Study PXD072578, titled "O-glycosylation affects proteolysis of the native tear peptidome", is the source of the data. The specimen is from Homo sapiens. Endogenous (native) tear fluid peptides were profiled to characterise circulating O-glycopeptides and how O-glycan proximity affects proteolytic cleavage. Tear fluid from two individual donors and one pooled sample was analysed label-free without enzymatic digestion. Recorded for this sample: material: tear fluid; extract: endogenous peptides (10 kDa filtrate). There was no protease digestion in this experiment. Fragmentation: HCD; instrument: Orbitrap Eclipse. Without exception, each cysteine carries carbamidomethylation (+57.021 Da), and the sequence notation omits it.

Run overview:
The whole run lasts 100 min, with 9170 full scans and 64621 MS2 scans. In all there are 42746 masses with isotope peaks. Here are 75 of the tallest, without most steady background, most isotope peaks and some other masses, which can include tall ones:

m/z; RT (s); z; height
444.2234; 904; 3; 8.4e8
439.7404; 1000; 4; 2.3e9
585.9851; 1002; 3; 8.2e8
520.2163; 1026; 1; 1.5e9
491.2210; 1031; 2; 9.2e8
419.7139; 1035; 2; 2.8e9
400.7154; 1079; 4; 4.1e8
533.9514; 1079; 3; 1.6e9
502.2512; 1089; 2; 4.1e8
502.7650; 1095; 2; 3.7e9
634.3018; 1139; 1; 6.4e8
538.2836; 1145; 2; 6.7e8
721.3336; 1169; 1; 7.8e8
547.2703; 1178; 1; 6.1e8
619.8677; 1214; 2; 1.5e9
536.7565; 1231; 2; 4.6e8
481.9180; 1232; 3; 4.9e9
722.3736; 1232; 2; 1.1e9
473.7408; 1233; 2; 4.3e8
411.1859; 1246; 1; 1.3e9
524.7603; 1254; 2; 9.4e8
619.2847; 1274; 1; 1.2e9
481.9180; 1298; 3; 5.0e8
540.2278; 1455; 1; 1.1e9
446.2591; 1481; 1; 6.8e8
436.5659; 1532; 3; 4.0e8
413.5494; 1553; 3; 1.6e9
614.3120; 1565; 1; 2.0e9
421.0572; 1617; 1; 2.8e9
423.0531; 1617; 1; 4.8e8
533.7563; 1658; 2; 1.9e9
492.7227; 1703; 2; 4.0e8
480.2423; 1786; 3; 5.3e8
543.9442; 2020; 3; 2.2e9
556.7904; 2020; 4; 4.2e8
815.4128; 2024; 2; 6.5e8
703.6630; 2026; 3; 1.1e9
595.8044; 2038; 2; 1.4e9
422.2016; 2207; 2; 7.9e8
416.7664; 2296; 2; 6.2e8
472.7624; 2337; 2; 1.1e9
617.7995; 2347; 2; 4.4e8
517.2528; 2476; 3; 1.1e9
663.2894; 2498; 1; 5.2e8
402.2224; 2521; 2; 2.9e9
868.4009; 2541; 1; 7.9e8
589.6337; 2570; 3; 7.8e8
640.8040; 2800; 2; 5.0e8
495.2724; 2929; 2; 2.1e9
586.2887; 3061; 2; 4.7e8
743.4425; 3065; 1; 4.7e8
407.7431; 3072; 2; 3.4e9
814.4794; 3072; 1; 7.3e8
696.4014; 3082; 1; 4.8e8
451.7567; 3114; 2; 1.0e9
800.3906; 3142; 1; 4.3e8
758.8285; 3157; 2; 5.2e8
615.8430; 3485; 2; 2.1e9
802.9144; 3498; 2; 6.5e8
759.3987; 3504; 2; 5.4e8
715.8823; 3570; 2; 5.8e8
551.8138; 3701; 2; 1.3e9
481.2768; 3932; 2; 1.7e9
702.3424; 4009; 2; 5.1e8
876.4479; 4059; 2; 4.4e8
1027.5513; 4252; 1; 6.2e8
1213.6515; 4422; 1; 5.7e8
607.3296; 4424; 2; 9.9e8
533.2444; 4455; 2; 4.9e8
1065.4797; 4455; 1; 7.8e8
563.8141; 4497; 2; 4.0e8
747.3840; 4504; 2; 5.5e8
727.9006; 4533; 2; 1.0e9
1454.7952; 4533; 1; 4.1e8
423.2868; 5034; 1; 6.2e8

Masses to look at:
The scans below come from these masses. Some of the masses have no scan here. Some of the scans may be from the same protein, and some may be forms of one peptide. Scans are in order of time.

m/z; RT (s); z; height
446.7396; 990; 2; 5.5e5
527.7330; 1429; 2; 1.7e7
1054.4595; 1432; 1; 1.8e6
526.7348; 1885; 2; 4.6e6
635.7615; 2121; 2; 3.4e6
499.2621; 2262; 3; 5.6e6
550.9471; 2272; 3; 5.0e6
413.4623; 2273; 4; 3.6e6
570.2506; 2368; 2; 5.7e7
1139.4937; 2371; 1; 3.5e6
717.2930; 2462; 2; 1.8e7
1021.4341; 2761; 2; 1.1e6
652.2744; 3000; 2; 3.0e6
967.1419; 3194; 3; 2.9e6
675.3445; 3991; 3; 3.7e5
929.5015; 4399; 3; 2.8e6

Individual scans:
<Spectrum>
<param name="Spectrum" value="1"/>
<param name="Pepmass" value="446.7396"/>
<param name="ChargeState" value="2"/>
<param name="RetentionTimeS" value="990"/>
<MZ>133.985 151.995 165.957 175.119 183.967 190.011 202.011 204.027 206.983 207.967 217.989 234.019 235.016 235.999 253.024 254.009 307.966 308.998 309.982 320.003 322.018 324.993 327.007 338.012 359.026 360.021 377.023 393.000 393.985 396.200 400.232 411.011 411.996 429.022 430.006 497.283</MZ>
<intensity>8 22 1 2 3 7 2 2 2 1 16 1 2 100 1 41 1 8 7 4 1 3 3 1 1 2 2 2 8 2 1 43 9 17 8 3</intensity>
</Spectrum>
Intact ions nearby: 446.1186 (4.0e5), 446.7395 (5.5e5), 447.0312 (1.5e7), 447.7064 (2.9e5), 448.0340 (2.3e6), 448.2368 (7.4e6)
Putative IDs: {"(pyro)-QGARPQPR": "30%"}
Source protein: Protein FAM171A1 (FAM171A1, Q5VUB5), if the peptide is right
Annotation: 497.283 (y_4) | 396.200 (b_4) | 175.119 (y_1) | 400.232 (y_3)

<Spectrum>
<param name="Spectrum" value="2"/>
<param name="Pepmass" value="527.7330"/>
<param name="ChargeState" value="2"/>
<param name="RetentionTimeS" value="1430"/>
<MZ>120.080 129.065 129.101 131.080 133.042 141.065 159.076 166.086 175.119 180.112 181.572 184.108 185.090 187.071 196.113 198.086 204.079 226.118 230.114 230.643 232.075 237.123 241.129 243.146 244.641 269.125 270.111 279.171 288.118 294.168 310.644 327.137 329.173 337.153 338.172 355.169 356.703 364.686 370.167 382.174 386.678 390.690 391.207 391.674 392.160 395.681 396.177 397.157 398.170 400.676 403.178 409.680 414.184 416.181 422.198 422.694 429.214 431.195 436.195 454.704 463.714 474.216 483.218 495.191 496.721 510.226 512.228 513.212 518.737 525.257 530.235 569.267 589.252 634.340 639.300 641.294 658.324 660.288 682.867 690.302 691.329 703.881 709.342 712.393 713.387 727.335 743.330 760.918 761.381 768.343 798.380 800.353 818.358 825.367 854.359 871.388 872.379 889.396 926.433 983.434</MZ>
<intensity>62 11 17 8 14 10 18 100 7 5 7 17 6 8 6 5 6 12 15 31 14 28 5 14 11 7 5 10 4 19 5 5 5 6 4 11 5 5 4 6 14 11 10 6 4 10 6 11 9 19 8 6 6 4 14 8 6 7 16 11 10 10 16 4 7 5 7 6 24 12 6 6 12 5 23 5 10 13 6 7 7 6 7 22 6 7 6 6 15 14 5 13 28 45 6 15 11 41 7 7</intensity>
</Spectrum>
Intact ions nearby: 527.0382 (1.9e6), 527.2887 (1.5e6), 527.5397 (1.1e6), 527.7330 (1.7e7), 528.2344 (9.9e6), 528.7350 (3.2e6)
Putative IDs: {"AGTGENKCAF": "90%"}
Source protein: Lactotransferrin (LTF, P02788)
Annotation: 166.086 (y_1) | 120.080 (imm. F) | 825.367 (y_7) | 889.396 (b_9) | 818.358 (b_8) | 237.123 (y_2) | 518.737 (precursor-H2O 2+) | 639.300 (y_5) | 400.676 (b_8-H2O 2+) | 436.195 (b_9-H2O 2+) | 483.218 (y_9-H2O 2+) | 871.388 (b_9-H2O) | 230.114 (b_3) | 243.146 (internal NK) | 768.343 (y_6) | 800.353 (b_8-H2O) | 525.257 (y_4) | 454.704 (y_8-H2O 2+) | 129.065 (b_2) | 872.379 (b_9-NH3) | 397.157 (y_3) | 474.216 (internal NKCA) | 463.714 (y_8 2+) | 658.324 (b_7) | 398.170 (b_5-H2O) | 403.178 (internal NKC) | 983.434 (y_9) | 269.125 (b_4-H2O) | 429.214 (internal GENK) | 530.235 (b_6) | 409.680 (b_8 2+) | 641.294 (b_7-NH3) | 416.181 (b_5)

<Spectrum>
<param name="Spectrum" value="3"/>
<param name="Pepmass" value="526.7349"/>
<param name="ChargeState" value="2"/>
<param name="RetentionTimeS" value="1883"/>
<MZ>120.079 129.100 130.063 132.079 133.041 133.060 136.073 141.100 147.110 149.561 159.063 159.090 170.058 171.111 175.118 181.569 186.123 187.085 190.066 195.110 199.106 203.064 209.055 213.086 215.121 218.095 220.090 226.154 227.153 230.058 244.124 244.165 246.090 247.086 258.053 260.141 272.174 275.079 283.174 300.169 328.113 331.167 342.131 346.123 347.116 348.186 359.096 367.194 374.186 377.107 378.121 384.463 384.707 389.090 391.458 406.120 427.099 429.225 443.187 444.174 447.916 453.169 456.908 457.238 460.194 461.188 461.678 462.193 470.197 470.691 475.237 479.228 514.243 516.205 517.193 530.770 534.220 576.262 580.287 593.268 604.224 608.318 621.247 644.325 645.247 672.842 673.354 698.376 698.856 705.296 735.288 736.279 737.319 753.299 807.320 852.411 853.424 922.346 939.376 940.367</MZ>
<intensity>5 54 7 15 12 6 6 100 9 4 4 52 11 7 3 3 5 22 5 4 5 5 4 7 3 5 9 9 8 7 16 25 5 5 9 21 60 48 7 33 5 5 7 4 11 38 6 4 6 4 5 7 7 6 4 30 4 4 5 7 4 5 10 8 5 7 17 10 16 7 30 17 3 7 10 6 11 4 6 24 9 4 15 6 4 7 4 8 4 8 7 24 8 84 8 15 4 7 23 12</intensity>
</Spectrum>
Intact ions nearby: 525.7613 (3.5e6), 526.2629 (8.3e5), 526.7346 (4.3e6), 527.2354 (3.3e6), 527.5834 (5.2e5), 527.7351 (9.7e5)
Putative IDs: {"IWCNMKSN": "99%"}
Source protein: Mammaglobin-B (SCGB2A1, O75556)
Annotation: 753.299 (y_6) | 272.174 (a_2) | 159.090 (imm. W) | 348.186 (y_3) | 300.169 (b_2) | 406.120 (internal CNM) | 736.279 (y_6-NH3) | 593.268 (y_5) | 939.376 (y_7) | 479.228 (y_4) | 461.678 (y_7-NH3 2+) | 470.197 (y_7 2+) | 133.041 (imm. C(cam)) | 462.193 (y_4-NH3) | 220.090 (y_2) | 461.188 (y_7-H2O 2+) | 735.288 (y_6-H2O) | 922.346 (y_7-NH3) | 133.060 (y_1) | 374.186 (internal NMK) | 203.064 (y_2-NH3) | 460.194 (b_3)

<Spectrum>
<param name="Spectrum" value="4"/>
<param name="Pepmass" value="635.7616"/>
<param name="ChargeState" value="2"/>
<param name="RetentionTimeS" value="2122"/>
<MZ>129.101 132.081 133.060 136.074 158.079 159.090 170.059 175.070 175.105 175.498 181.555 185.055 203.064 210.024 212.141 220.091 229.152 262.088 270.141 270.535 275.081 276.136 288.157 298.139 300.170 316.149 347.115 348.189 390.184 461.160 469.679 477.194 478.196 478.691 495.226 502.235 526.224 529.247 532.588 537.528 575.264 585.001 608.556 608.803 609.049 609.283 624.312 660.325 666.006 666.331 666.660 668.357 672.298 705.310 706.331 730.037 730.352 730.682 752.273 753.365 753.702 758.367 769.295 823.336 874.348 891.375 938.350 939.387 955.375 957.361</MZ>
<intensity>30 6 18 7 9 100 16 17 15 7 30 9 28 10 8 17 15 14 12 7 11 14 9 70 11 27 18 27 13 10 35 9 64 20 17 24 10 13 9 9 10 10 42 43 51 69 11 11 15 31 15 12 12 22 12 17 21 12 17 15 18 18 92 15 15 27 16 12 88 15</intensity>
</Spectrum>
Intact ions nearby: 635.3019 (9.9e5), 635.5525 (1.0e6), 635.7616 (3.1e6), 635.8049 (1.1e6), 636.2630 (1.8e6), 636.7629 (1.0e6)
Against scan 3, this peptide measures about 218.05 Da heavier. Shared peaks include scan 3's y_1, y_2 and y_3.
Putative IDs: {"DSIWCNM(ox)KSN": "99%"}
Source protein: Mammaglobin-B (SCGB2A1, O75556)
Annotation: 159.090 (imm. W) | 769.295 (y_6) | 955.375 (y_7) | 298.139 (b_3-H2O) | 478.196 (y_7 2+) | 469.679 (y_7-NH3 2+) | 203.064 (b_2) | 348.189 (y_3) | 891.375 (y_7-CH4SO) | 316.149 (b_3) | 502.235 (b_4) | 133.060 (y_1) | 347.115 (internal WC) | 752.273 (y_6-NH3) | 175.070 (a_2) | 220.091 (y_2) | 495.226 (y_4) | 938.350 (y_7-NH3) | 276.136 (internal M(ox)K) | 262.088 (internal NM(ox)) | 300.170 (internal IW) | 275.081 (internal CN) | 461.160 (internal WCN) | 526.224 (b_8 2+) | 288.157 (a_3) | 185.055 (b_2-H2O)

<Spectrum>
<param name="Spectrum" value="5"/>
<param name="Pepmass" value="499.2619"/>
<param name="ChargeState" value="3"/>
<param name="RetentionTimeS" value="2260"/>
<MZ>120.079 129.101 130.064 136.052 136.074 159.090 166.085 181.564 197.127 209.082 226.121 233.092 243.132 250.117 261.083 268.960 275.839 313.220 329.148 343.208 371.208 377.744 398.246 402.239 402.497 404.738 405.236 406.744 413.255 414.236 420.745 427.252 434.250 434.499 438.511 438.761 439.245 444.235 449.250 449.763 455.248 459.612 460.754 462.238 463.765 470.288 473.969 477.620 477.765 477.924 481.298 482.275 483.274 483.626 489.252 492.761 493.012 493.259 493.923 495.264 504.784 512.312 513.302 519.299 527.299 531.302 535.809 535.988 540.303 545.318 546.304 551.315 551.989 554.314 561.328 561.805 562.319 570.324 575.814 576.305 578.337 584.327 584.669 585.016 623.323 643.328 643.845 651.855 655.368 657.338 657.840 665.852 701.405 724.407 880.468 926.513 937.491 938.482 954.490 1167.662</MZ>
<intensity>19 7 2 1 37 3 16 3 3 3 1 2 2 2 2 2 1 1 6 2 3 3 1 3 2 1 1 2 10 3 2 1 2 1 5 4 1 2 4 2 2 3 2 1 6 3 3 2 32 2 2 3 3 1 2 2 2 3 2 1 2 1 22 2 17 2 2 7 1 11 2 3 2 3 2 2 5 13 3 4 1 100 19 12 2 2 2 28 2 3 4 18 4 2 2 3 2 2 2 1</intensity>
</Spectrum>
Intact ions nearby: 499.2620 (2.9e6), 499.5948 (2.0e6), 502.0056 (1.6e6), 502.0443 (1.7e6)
Putative IDs: {"RARQQTVGGVNYF": "99%"}
Source protein: Cystatin-SN (CST1, P01037)
Annotation: 584.327 (b_11 2+) | 136.074 (imm. Y) | 477.765 (b_9 2+) | 120.079 (imm. F) | 665.852 (b_12 2+) | 527.299 (b_10 2+) | 166.085 (y_1) | 329.148 (y_2) | 449.250 (b_8 2+) | 657.840 (b_12-NH3 2+ isotope) | 371.208 (b_6 2+) | 657.338 (b_12-NH3 2+) | 575.814 (b_11-NH3 2+) | 493.259 (precursor-H2O 3+) | 937.491 (b_9-NH3) | 420.745 (b_7 2+) | 880.468 (b_8-NH3) | 512.312 (b_4)

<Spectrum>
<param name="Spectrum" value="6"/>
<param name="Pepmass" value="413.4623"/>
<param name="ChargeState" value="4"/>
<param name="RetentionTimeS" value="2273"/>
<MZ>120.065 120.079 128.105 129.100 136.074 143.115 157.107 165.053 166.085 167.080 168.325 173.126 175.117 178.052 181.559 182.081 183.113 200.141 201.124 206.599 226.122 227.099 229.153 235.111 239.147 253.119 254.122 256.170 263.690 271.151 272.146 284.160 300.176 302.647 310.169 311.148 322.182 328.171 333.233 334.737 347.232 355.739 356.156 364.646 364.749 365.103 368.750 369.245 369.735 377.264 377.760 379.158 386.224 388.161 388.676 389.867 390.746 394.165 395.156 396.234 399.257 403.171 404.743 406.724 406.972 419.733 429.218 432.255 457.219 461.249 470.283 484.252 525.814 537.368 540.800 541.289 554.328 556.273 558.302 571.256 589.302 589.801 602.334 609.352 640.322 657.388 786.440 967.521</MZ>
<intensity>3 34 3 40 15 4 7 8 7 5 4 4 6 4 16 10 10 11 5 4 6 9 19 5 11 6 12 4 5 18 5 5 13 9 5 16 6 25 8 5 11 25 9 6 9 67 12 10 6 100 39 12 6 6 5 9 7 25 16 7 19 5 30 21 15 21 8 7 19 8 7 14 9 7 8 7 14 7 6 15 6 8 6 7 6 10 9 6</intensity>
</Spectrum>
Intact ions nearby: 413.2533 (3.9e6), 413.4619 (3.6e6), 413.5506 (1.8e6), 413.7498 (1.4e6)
Putative IDs: {"RNGENLEVRWSKY": "99%"}
Source protein: Transcobalamin-1 (TCN1, P20061)
Annotation: 328.171 (b_3) | 419.733 (y_6 2+) | 457.219 (b_4) | 271.151 (b_2) | 311.148 (b_3-NH3) | 136.074 (imm. Y) | 571.256 (b_5) | 484.252 (y_7 2+) | 300.176 (a_3) | 254.122 (b_2-NH3) | 182.081 (y_1) | 429.218 (a_4) | 589.801 (y_9-NH3 2+ isotope) | 540.800 (y_8 2+) | 589.302 (y_9-NH3 2+)

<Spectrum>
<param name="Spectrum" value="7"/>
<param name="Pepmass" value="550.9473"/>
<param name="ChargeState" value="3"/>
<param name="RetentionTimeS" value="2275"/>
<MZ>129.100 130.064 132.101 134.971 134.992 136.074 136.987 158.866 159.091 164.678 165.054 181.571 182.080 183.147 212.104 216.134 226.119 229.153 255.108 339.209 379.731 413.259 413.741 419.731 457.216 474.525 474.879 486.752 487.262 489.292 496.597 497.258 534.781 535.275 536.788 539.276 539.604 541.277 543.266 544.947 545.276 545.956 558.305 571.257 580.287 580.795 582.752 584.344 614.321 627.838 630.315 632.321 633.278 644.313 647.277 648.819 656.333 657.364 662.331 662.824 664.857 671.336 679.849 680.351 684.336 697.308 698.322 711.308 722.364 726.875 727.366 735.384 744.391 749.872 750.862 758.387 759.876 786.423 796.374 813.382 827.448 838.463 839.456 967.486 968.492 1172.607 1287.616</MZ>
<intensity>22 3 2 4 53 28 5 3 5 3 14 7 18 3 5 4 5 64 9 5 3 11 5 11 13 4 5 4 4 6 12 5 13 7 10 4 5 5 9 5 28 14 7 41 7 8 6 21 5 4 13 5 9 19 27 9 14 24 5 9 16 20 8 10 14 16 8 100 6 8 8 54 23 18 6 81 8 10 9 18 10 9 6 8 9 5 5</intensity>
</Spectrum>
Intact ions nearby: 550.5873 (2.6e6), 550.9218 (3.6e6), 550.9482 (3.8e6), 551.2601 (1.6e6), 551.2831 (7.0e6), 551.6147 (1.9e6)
The same neutral mass as scan 6, in a different charge state and at about the same time. Shared peaks include that scan's b_4, b_5, y_1 and y_6 2+.
Putative IDs: {"RNGENLEVRWSKY": "99%"}
Source protein: Transcobalamin-1 (TCN1, P20061)
Annotation: 735.384 (b_12 2+) | 571.257 (b_5) | 545.276 (precursor-NH3 3+) | 136.074 (imm. Y) | 671.336 (b_11 2+) | 813.382 (b_7) | 182.080 (y_1) | 684.336 (b_6) | 457.216 (b_4) | 534.781 (b_9 2+) | 419.731 (y_6 2+) | 662.824 (b_11-NH3 2+) | 838.463 (y_6) | 796.374 (b_7-NH3) | 968.492 (y_7 isotope) | 543.266 (a_5) | 967.486 (y_7) | 726.875 (b_12-NH3 2+) | 722.364 (y_5-NH3) | 662.331 (y_10 2+) | 544.947 (precursor-H2O 3+) | 159.091 (imm. W)

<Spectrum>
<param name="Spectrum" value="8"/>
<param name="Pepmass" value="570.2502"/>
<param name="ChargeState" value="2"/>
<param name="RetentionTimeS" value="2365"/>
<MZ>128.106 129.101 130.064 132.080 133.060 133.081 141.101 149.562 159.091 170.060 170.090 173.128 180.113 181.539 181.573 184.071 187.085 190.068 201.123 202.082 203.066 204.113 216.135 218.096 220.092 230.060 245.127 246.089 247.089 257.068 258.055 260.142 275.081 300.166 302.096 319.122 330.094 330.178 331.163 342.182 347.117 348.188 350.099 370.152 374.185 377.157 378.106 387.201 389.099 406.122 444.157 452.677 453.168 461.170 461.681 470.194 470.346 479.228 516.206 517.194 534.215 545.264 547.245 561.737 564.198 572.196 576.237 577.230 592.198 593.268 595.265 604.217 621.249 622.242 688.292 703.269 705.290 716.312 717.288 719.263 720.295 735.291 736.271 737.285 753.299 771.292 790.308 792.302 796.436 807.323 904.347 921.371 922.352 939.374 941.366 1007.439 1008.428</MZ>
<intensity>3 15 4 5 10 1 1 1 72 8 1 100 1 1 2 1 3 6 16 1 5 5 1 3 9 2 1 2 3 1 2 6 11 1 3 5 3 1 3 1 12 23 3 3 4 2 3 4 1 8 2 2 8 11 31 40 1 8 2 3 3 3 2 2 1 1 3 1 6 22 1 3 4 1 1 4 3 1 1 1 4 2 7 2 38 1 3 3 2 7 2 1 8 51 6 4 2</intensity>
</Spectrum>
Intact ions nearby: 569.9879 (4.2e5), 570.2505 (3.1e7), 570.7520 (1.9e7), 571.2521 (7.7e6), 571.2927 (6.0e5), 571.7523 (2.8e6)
Compared with scan 3, the neutral mass is about 87.03 Da heavier. The peaks in common include that scan's y_1, y_2, y_3, y_4, y_5, y_6, y_7 and y_7 2+. Moved by the same mass: that scan's b_2 to 387.201 (b_3 here).
Putative IDs: {"SIWCNMKSN": "99%"}
Source protein: Mammaglobin-B (SCGB2A1, O75556)
Annotation: 173.128 (a_2) | 159.091 (imm. W) | 939.374 (y_7) | 470.194 (y_7 2+) | 753.299 (y_6) | 461.681 (y_7-NH3 2+) | 348.188 (y_3) | 593.268 (y_5) | 201.123 (b_2) | 347.117 (internal WC) | 275.081 (internal CN) | 133.060 (y_1) | 220.092 (y_2) | 479.228 (y_4) | 406.122 (internal CNM) | 922.352 (y_7-NH3) | 736.271 (y_6-NH3) | 260.142 (internal MK) | 592.198 (internal WCNM) | 203.066 (y_2-NH3) | 319.122 (internal WC-CO) | 387.201 (b_3) | 374.185 (internal NMK) | 1007.439 (b_8) | 534.215 (internal CNMK) | 576.237 (y_5-NH3) | 331.163 (y_3-NH3) | 218.096 (internal NM-CO) | 246.089 (internal NM) | 561.737 (precursor-NH3 2+) | 735.291 (y_6-H2O) | 377.157 (y_6 2+) | 216.135 (internal KS) | 330.178 (y_3-H2O) | 921.371 (y_7-H2O) | 202.082 (y_2-H2O)

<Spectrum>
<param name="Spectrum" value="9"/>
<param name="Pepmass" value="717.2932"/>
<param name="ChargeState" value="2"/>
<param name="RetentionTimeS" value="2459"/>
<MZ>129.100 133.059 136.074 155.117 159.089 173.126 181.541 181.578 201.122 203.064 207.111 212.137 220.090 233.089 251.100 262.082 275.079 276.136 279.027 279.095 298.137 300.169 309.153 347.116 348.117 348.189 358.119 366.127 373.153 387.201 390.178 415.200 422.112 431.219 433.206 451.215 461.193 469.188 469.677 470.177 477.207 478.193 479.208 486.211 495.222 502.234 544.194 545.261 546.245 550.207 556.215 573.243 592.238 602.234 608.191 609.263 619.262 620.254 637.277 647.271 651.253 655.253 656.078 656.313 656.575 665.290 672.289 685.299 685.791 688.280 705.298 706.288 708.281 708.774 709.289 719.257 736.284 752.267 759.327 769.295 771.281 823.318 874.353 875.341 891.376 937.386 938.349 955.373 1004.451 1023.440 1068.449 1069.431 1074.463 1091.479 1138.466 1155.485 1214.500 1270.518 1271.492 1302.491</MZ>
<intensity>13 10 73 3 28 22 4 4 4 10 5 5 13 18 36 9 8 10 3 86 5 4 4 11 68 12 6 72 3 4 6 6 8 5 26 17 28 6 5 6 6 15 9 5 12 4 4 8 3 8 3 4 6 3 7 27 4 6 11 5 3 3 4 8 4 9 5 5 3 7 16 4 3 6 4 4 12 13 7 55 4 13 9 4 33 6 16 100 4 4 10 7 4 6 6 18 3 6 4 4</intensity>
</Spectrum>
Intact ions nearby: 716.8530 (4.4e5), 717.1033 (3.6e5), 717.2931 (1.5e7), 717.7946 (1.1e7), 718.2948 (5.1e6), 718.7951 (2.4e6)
Relative to scan 4, the neutral mass is about 163.06 Da heavier. The peaks in common include scan 4's y_1, y_2, y_3, y_4, y_6, y_7 and y_7 2+. Shifted by that mass: that scan's b_2 to 366.127 (b_3 here), b_3 to 479.208 (b_4 here), b_4 to 665.290 (b_5 here).
Putative IDs: {"YDSIWCNM(ox)KSN": "99%"}
Source protein: Mammaglobin-B (SCGB2A1, O75556)
Annotation: 955.373 (y_7) | 279.095 (b_2) | 136.074 (imm. Y) | 366.127 (b_3) | 348.117 (b_3-H2O) | 769.295 (y_6) | 251.100 (a_2) | 891.376 (y_7-CH4SO) | 159.089 (imm. W) | 461.193 (b_4-H2O) | 609.263 (y_5) | 173.126 (internal SI-CO) | 1155.485 (y_9) | 451.215 (a_4) | 705.298 (y_6-CH4SO) | 938.349 (y_7-NH3) | 478.193 (y_7 2+) | 220.090 (y_2) | 752.267 (y_6-NH3) | 495.222 (y_4) | 348.189 (y_3) | 347.116 (internal WC) | 133.059 (y_1) | 1068.449 (y_8) | 276.136 (internal M(ox)K) | 203.064 (y_2-NH3) | 479.208 (b_4) | 665.290 (b_5) | 262.082 (internal NM(ox)) | 422.112 (internal CNM(ox)) | 275.079 (internal CN) | 550.207 (internal CNM(ox)K) | 545.261 (y_5-CH4SO) | 608.191 (internal WCNM(ox)) | 390.178 (internal NM(ox)K) | 1270.518 (y_10) | 470.177 (y_7-NH3 2+ isotope) | 708.774 (precursor-NH3 2+) | 469.188 (y_7-H2O 2+) | 1138.466 (y_9-NH3) | 477.207 (y_4-H2O) | 592.238 (y_5-NH3) | 469.677 (y_7-NH3 2+) | 647.271 (b_5-H2O) | 431.219 (y_4-CH4SO) | 201.122 (internal SI) | 300.169 (internal IW) | 1004.451 (y_8-CH4SO) | 387.201 (internal SIW) | 1214.500 (b_9) | 651.253 (b_10 2+) | 708.281 (precursor-H2O 2+)

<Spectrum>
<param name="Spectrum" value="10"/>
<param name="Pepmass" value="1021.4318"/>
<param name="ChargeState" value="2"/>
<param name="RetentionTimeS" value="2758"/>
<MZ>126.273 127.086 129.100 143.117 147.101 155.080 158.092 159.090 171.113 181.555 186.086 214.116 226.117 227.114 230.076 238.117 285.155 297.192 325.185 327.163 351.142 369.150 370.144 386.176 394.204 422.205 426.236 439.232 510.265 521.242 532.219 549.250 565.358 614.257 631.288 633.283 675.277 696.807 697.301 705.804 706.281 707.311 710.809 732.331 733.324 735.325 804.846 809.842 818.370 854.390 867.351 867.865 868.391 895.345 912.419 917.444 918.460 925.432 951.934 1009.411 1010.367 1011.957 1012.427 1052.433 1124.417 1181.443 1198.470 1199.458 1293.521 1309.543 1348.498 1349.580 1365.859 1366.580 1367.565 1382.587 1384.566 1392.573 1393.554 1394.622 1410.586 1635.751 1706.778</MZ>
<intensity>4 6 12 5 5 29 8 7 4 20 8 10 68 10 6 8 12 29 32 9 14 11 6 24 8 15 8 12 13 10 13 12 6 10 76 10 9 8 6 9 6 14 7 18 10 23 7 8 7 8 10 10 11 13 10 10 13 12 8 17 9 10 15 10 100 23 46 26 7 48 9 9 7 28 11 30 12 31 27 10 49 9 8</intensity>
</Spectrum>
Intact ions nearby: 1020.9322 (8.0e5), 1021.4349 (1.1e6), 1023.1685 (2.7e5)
Putative IDs: no confident match

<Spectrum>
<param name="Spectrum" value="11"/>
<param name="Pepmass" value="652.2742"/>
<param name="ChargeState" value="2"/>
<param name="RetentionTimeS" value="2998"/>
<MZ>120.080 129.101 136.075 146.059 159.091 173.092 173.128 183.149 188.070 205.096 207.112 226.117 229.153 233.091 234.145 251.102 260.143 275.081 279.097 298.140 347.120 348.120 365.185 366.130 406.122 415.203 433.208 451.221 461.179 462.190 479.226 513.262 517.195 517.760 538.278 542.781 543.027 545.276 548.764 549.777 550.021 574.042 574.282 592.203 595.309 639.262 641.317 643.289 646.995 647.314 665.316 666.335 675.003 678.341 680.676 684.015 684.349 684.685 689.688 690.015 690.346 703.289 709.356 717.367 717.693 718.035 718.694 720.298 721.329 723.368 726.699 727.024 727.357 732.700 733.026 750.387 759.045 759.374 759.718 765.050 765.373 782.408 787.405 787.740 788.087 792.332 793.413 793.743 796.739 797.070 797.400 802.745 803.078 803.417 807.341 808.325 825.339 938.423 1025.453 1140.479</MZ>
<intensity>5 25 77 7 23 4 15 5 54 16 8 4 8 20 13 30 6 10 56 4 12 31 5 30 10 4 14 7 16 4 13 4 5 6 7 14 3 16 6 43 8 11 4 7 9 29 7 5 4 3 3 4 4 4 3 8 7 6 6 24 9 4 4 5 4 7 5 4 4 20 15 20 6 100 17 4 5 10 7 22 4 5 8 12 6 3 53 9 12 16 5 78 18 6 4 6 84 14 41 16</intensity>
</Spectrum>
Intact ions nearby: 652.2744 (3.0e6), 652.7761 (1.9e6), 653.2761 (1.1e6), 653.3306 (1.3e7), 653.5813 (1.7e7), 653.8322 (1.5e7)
Against scan 9, the neutral mass is about 130.04 Da lighter. Shared peaks include that scan's b_2 and b_3. Moved by the same mass: scan 9's y_4 to 365.185 (y_3 here), y_5 to 479.226 (y_4 here), y_6 to 639.262 (y_5 here), y_8 to 938.423 (y_7 here), y_9 to 1025.453 (y_8 here).
Putative IDs: {"YDSIWCNMKS": "99%"}
Source protein: Mammaglobin-B (SCGB2A1, O75556)
Annotation: 136.075 (imm. Y) | 279.097 (b_2) | 1025.453 (y_8) | 348.120 (b_3-H2O) | 366.130 (b_3) | 251.102 (a_2) | 639.262 (y_5) | 159.091 (imm. W) | 1140.479 (y_9) | 938.423 (y_7) | 479.226 (y_4) | 234.145 (y_2) | 406.122 (internal CNM) | 592.203 (internal WCNM) | 365.185 (y_3)

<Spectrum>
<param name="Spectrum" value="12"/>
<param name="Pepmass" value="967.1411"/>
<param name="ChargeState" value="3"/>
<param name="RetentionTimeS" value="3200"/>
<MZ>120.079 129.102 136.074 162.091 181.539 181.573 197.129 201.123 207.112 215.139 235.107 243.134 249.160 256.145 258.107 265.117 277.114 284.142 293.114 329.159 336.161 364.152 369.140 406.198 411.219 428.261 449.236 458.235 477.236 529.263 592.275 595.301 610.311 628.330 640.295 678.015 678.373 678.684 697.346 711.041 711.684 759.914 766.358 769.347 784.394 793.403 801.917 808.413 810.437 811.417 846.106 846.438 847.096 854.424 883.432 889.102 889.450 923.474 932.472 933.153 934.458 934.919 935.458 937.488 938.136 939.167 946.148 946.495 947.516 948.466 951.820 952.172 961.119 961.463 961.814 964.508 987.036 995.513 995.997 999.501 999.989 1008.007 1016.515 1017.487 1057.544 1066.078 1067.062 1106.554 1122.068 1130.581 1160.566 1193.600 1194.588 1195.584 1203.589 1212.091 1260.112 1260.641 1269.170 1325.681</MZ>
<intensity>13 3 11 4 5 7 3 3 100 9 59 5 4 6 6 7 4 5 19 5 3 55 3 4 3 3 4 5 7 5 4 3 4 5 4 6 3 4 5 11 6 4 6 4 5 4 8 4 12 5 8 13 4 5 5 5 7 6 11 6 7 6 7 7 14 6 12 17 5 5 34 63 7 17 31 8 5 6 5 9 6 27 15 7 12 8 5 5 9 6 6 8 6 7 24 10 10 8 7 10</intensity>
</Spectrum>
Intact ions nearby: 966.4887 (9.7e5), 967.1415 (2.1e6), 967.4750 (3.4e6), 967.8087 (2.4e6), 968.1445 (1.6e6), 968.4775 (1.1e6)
Putative IDs: {"SFEIYEVPWENRRSLVKSRCQES": "90%"}
Source protein: Cystatin-SN (CST1, P01037)
Annotation: 207.112 (a_2) | 235.107 (b_2) | 364.152 (b_3) | 1008.007 (y_16-NH3 2+) | 1203.589 (y_19-NH3 2+) | 293.114 (internal YE) | 961.463 (precursor-NH3 3+) | 1016.515 (y_16 2+) | 938.136 (y_22 3+) | 120.079 (imm. F) | 1057.544 (y_17-NH3 2+) | 810.437 (y_13 2+) | 136.074 (imm. Y) | 1260.112 (b_20-H2O 2+) | 1212.091 (y_19 2+) | 215.139 (internal EI-CO) | 1122.068 (y_18-NH3 2+) | 1193.600 (y_10) | 1260.641 (b_20-NH3 2+) | 801.917 (y_13-NH3 2+) | 477.236 (b_4) | 265.117 (internal YE-CO) | 1130.581 (y_18 2+) | 256.145 (internal PW-CO) | 284.142 (internal PW) | 243.134 (internal EI) | 1106.554 (y_9) | 406.198 (internal EIY) | 640.295 (b_5) | 769.347 (b_6) | 201.123 (internal SL) | 336.161 (a_3) | 197.129 (internal VP)

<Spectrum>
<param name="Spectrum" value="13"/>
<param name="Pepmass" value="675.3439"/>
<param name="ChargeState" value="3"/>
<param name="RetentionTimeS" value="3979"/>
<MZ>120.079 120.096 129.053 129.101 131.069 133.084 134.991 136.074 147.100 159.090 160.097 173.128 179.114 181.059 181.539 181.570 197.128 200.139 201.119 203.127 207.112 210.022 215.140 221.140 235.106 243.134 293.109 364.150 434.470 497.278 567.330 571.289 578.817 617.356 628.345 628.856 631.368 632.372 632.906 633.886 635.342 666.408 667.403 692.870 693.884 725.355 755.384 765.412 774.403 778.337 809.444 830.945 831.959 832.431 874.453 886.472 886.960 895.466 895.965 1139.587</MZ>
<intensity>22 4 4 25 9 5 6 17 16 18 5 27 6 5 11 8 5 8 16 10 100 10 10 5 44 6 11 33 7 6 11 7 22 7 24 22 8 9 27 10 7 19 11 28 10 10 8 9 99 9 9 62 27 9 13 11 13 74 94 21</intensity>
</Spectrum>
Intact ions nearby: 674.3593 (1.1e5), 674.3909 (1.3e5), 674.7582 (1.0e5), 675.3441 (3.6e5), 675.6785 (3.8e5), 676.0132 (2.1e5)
Relative to scan 12, this peptide measures about 875.39 Da lighter. The peaks in common include scan 12's b_2 and b_3. Shifted by that mass, divided by the ion's charge: that scan's y_16 2+ to 578.817 (y_9 2+ here), y_18 2+ to 692.870 (y_11 2+ here), y_19 2+ to 774.403 (y_12 2+ here).
Putative IDs: {"SFEIYEVPWENRRSLV": "90%"}
Source protein: Cystatin-SN (CST1, P01037)
Annotation: 207.112 (a_2) | 774.403 (y_12 2+) | 895.965 (y_14 2+ isotope) | 895.466 (y_14 2+) | 830.945 (y_13 2+) | 235.106 (b_2) | 364.150 (b_3) | 692.870 (y_11 2+) | 628.345 (y_10 2+) | 578.817 (y_9 2+) | 120.079 (imm. F) | 1139.587 (y_9-NH3) | 159.090 (imm. W) | 136.074 (imm. Y) | 886.960 (y_14-NH3 2+) | 215.140 (internal EI-CO) | 243.134 (internal EI) | 197.128 (internal VP)

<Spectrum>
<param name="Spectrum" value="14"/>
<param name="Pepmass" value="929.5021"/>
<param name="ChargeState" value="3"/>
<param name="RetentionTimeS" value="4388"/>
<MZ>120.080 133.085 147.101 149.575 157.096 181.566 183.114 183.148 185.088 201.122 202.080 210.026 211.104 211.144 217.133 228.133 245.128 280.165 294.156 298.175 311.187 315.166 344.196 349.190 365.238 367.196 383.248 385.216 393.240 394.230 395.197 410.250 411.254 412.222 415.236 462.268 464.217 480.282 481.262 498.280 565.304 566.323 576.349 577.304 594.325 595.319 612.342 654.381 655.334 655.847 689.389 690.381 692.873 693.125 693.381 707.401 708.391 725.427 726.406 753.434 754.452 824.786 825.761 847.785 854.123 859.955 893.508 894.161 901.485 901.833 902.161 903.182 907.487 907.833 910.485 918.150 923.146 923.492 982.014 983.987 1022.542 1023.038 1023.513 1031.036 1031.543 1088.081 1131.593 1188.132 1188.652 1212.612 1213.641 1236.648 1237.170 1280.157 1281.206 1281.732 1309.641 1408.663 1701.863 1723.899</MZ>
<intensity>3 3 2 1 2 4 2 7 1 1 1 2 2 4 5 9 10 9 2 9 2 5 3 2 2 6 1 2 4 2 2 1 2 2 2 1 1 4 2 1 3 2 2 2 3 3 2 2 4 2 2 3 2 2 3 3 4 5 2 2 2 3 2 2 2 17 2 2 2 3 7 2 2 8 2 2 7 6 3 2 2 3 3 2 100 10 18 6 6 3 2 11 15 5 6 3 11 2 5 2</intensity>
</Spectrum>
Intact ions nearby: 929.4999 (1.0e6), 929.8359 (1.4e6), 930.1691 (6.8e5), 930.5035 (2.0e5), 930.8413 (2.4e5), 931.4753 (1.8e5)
Putative IDs: {"SLPKVSYVKAIDIWMAVCLLFVFS": "60%"}
Source protein: Glycine receptor subunit alpha-1 (GLRA1, P23415) (or a close relative), if the peptide is right
Annotation: 1031.543 (b_18 2+) | 1131.593 (y_19 2+) | 1236.648 (y_21-NH3 2+) | 1088.081 (b_19 2+) | 280.165 (b_3-H2O) | 298.175 (b_3) | 923.492 (precursor-H2O 3+) | 725.427 (y_6) | 707.401 (y_6-H2O) | 1023.038 (b_18-NH3 2+) | 594.325 (y_5-H2O) | 120.080 (imm. F) | 183.114 (b_2-H2O) | 1022.542 (b_18-H2O 2+) | 612.342 (y_5) | 201.122 (b_2) | 462.268 (internal YVKA)

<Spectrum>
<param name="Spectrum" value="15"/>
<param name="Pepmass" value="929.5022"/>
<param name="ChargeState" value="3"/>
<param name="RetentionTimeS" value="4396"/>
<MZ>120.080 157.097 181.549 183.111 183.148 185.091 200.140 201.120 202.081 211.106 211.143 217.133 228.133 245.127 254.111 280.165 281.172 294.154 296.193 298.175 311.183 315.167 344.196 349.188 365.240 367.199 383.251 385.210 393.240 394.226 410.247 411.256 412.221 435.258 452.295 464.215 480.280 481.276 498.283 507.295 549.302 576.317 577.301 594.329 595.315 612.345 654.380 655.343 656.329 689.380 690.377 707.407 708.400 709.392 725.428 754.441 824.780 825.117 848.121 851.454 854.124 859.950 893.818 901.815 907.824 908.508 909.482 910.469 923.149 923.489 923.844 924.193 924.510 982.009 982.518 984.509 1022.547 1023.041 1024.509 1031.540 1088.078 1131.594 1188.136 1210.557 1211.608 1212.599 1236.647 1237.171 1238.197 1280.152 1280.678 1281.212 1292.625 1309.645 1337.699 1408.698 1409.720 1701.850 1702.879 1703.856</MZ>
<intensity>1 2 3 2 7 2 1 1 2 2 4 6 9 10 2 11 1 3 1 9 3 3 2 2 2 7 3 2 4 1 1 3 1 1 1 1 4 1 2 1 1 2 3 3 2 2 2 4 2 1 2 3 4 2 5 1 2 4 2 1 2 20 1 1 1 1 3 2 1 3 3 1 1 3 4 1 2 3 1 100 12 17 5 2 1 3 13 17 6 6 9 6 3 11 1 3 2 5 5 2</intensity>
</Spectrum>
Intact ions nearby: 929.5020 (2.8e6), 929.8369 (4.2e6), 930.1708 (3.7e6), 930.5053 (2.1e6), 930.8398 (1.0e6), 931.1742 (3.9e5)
Putative IDs: {"SLPKVSYVKAIDIWMAVCLLFVFS": "90%"}
Source protein: Glycine receptor subunit alpha-1 (GLRA1, P23415) (or a close relative)
Annotation: 1031.540 (b_18 2+) | 1131.594 (y_19 2+) | 1236.647 (y_21-NH3 2+) | 1088.078 (b_19 2+) | 280.165 (b_3-H2O) | 298.175 (b_3) | 183.148 (internal LP-CO) | 725.428 (y_6) | 211.143 (internal LP) | 707.407 (y_6-H2O) | 1023.041 (b_18-NH3 2+) | 923.489 (precursor-H2O 3+) | 923.844 (precursor-NH3 3+) | 594.329 (y_5-H2O) | 183.111 (b_2-H2O) | 612.345 (y_5) | 1022.547 (b_18-H2O 2+) | 120.080 (imm. F) | 984.509 (y_8) | 201.120 (b_2) | 200.140 (internal KA) | 507.295 (internal LFVF)

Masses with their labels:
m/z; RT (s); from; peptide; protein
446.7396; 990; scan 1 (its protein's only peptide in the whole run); (pyro)-QGARPQPR (only a guess); FAM171A1, if the peptide is right (rests on one peptide)
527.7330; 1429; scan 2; AGTGENKCAF; LTF
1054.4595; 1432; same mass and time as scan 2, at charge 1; AGTGENKCAF; LTF
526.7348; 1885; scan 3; IWCNMKSN; SCGB2A1
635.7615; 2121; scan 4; DSIWCNM(ox)KSN; SCGB2A1
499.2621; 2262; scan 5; RARQQTVGGVNYF; CST1
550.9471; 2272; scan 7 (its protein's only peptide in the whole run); RNGENLEVRWSKY; TCN1 (rests on one peptide)
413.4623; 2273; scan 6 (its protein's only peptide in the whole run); RNGENLEVRWSKY; TCN1 (rests on one peptide)
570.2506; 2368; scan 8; SIWCNMKSN; SCGB2A1
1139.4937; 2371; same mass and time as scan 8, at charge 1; SIWCNMKSN; SCGB2A1
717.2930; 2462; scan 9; YDSIWCNM(ox)KSN; SCGB2A1
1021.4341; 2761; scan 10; not assigned; -
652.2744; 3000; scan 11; YDSIWCNMKS; SCGB2A1
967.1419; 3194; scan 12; SFEIYEVPWENRRSLVKSRCQES; CST1
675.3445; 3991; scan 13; SFEIYEVPWENRRSLV; CST1
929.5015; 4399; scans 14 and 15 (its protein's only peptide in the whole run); SLPKVSYVKAIDIWMAVCLLFVFS; GLRA1 (or a close relative) (rests on one peptide)

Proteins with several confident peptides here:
- Scans 3, 4, 8, 9 and 11: 5 peptides of Mammaglobin-B (SCGB2A1, O75556). These scans cover residues 85-95 of its 95 residues.
- Scans 5, 12 and 13: 3 peptides of Cystatin-SN (CST1, P01037). These scans cover residues 72-84 and 119-141 of its 141 residues.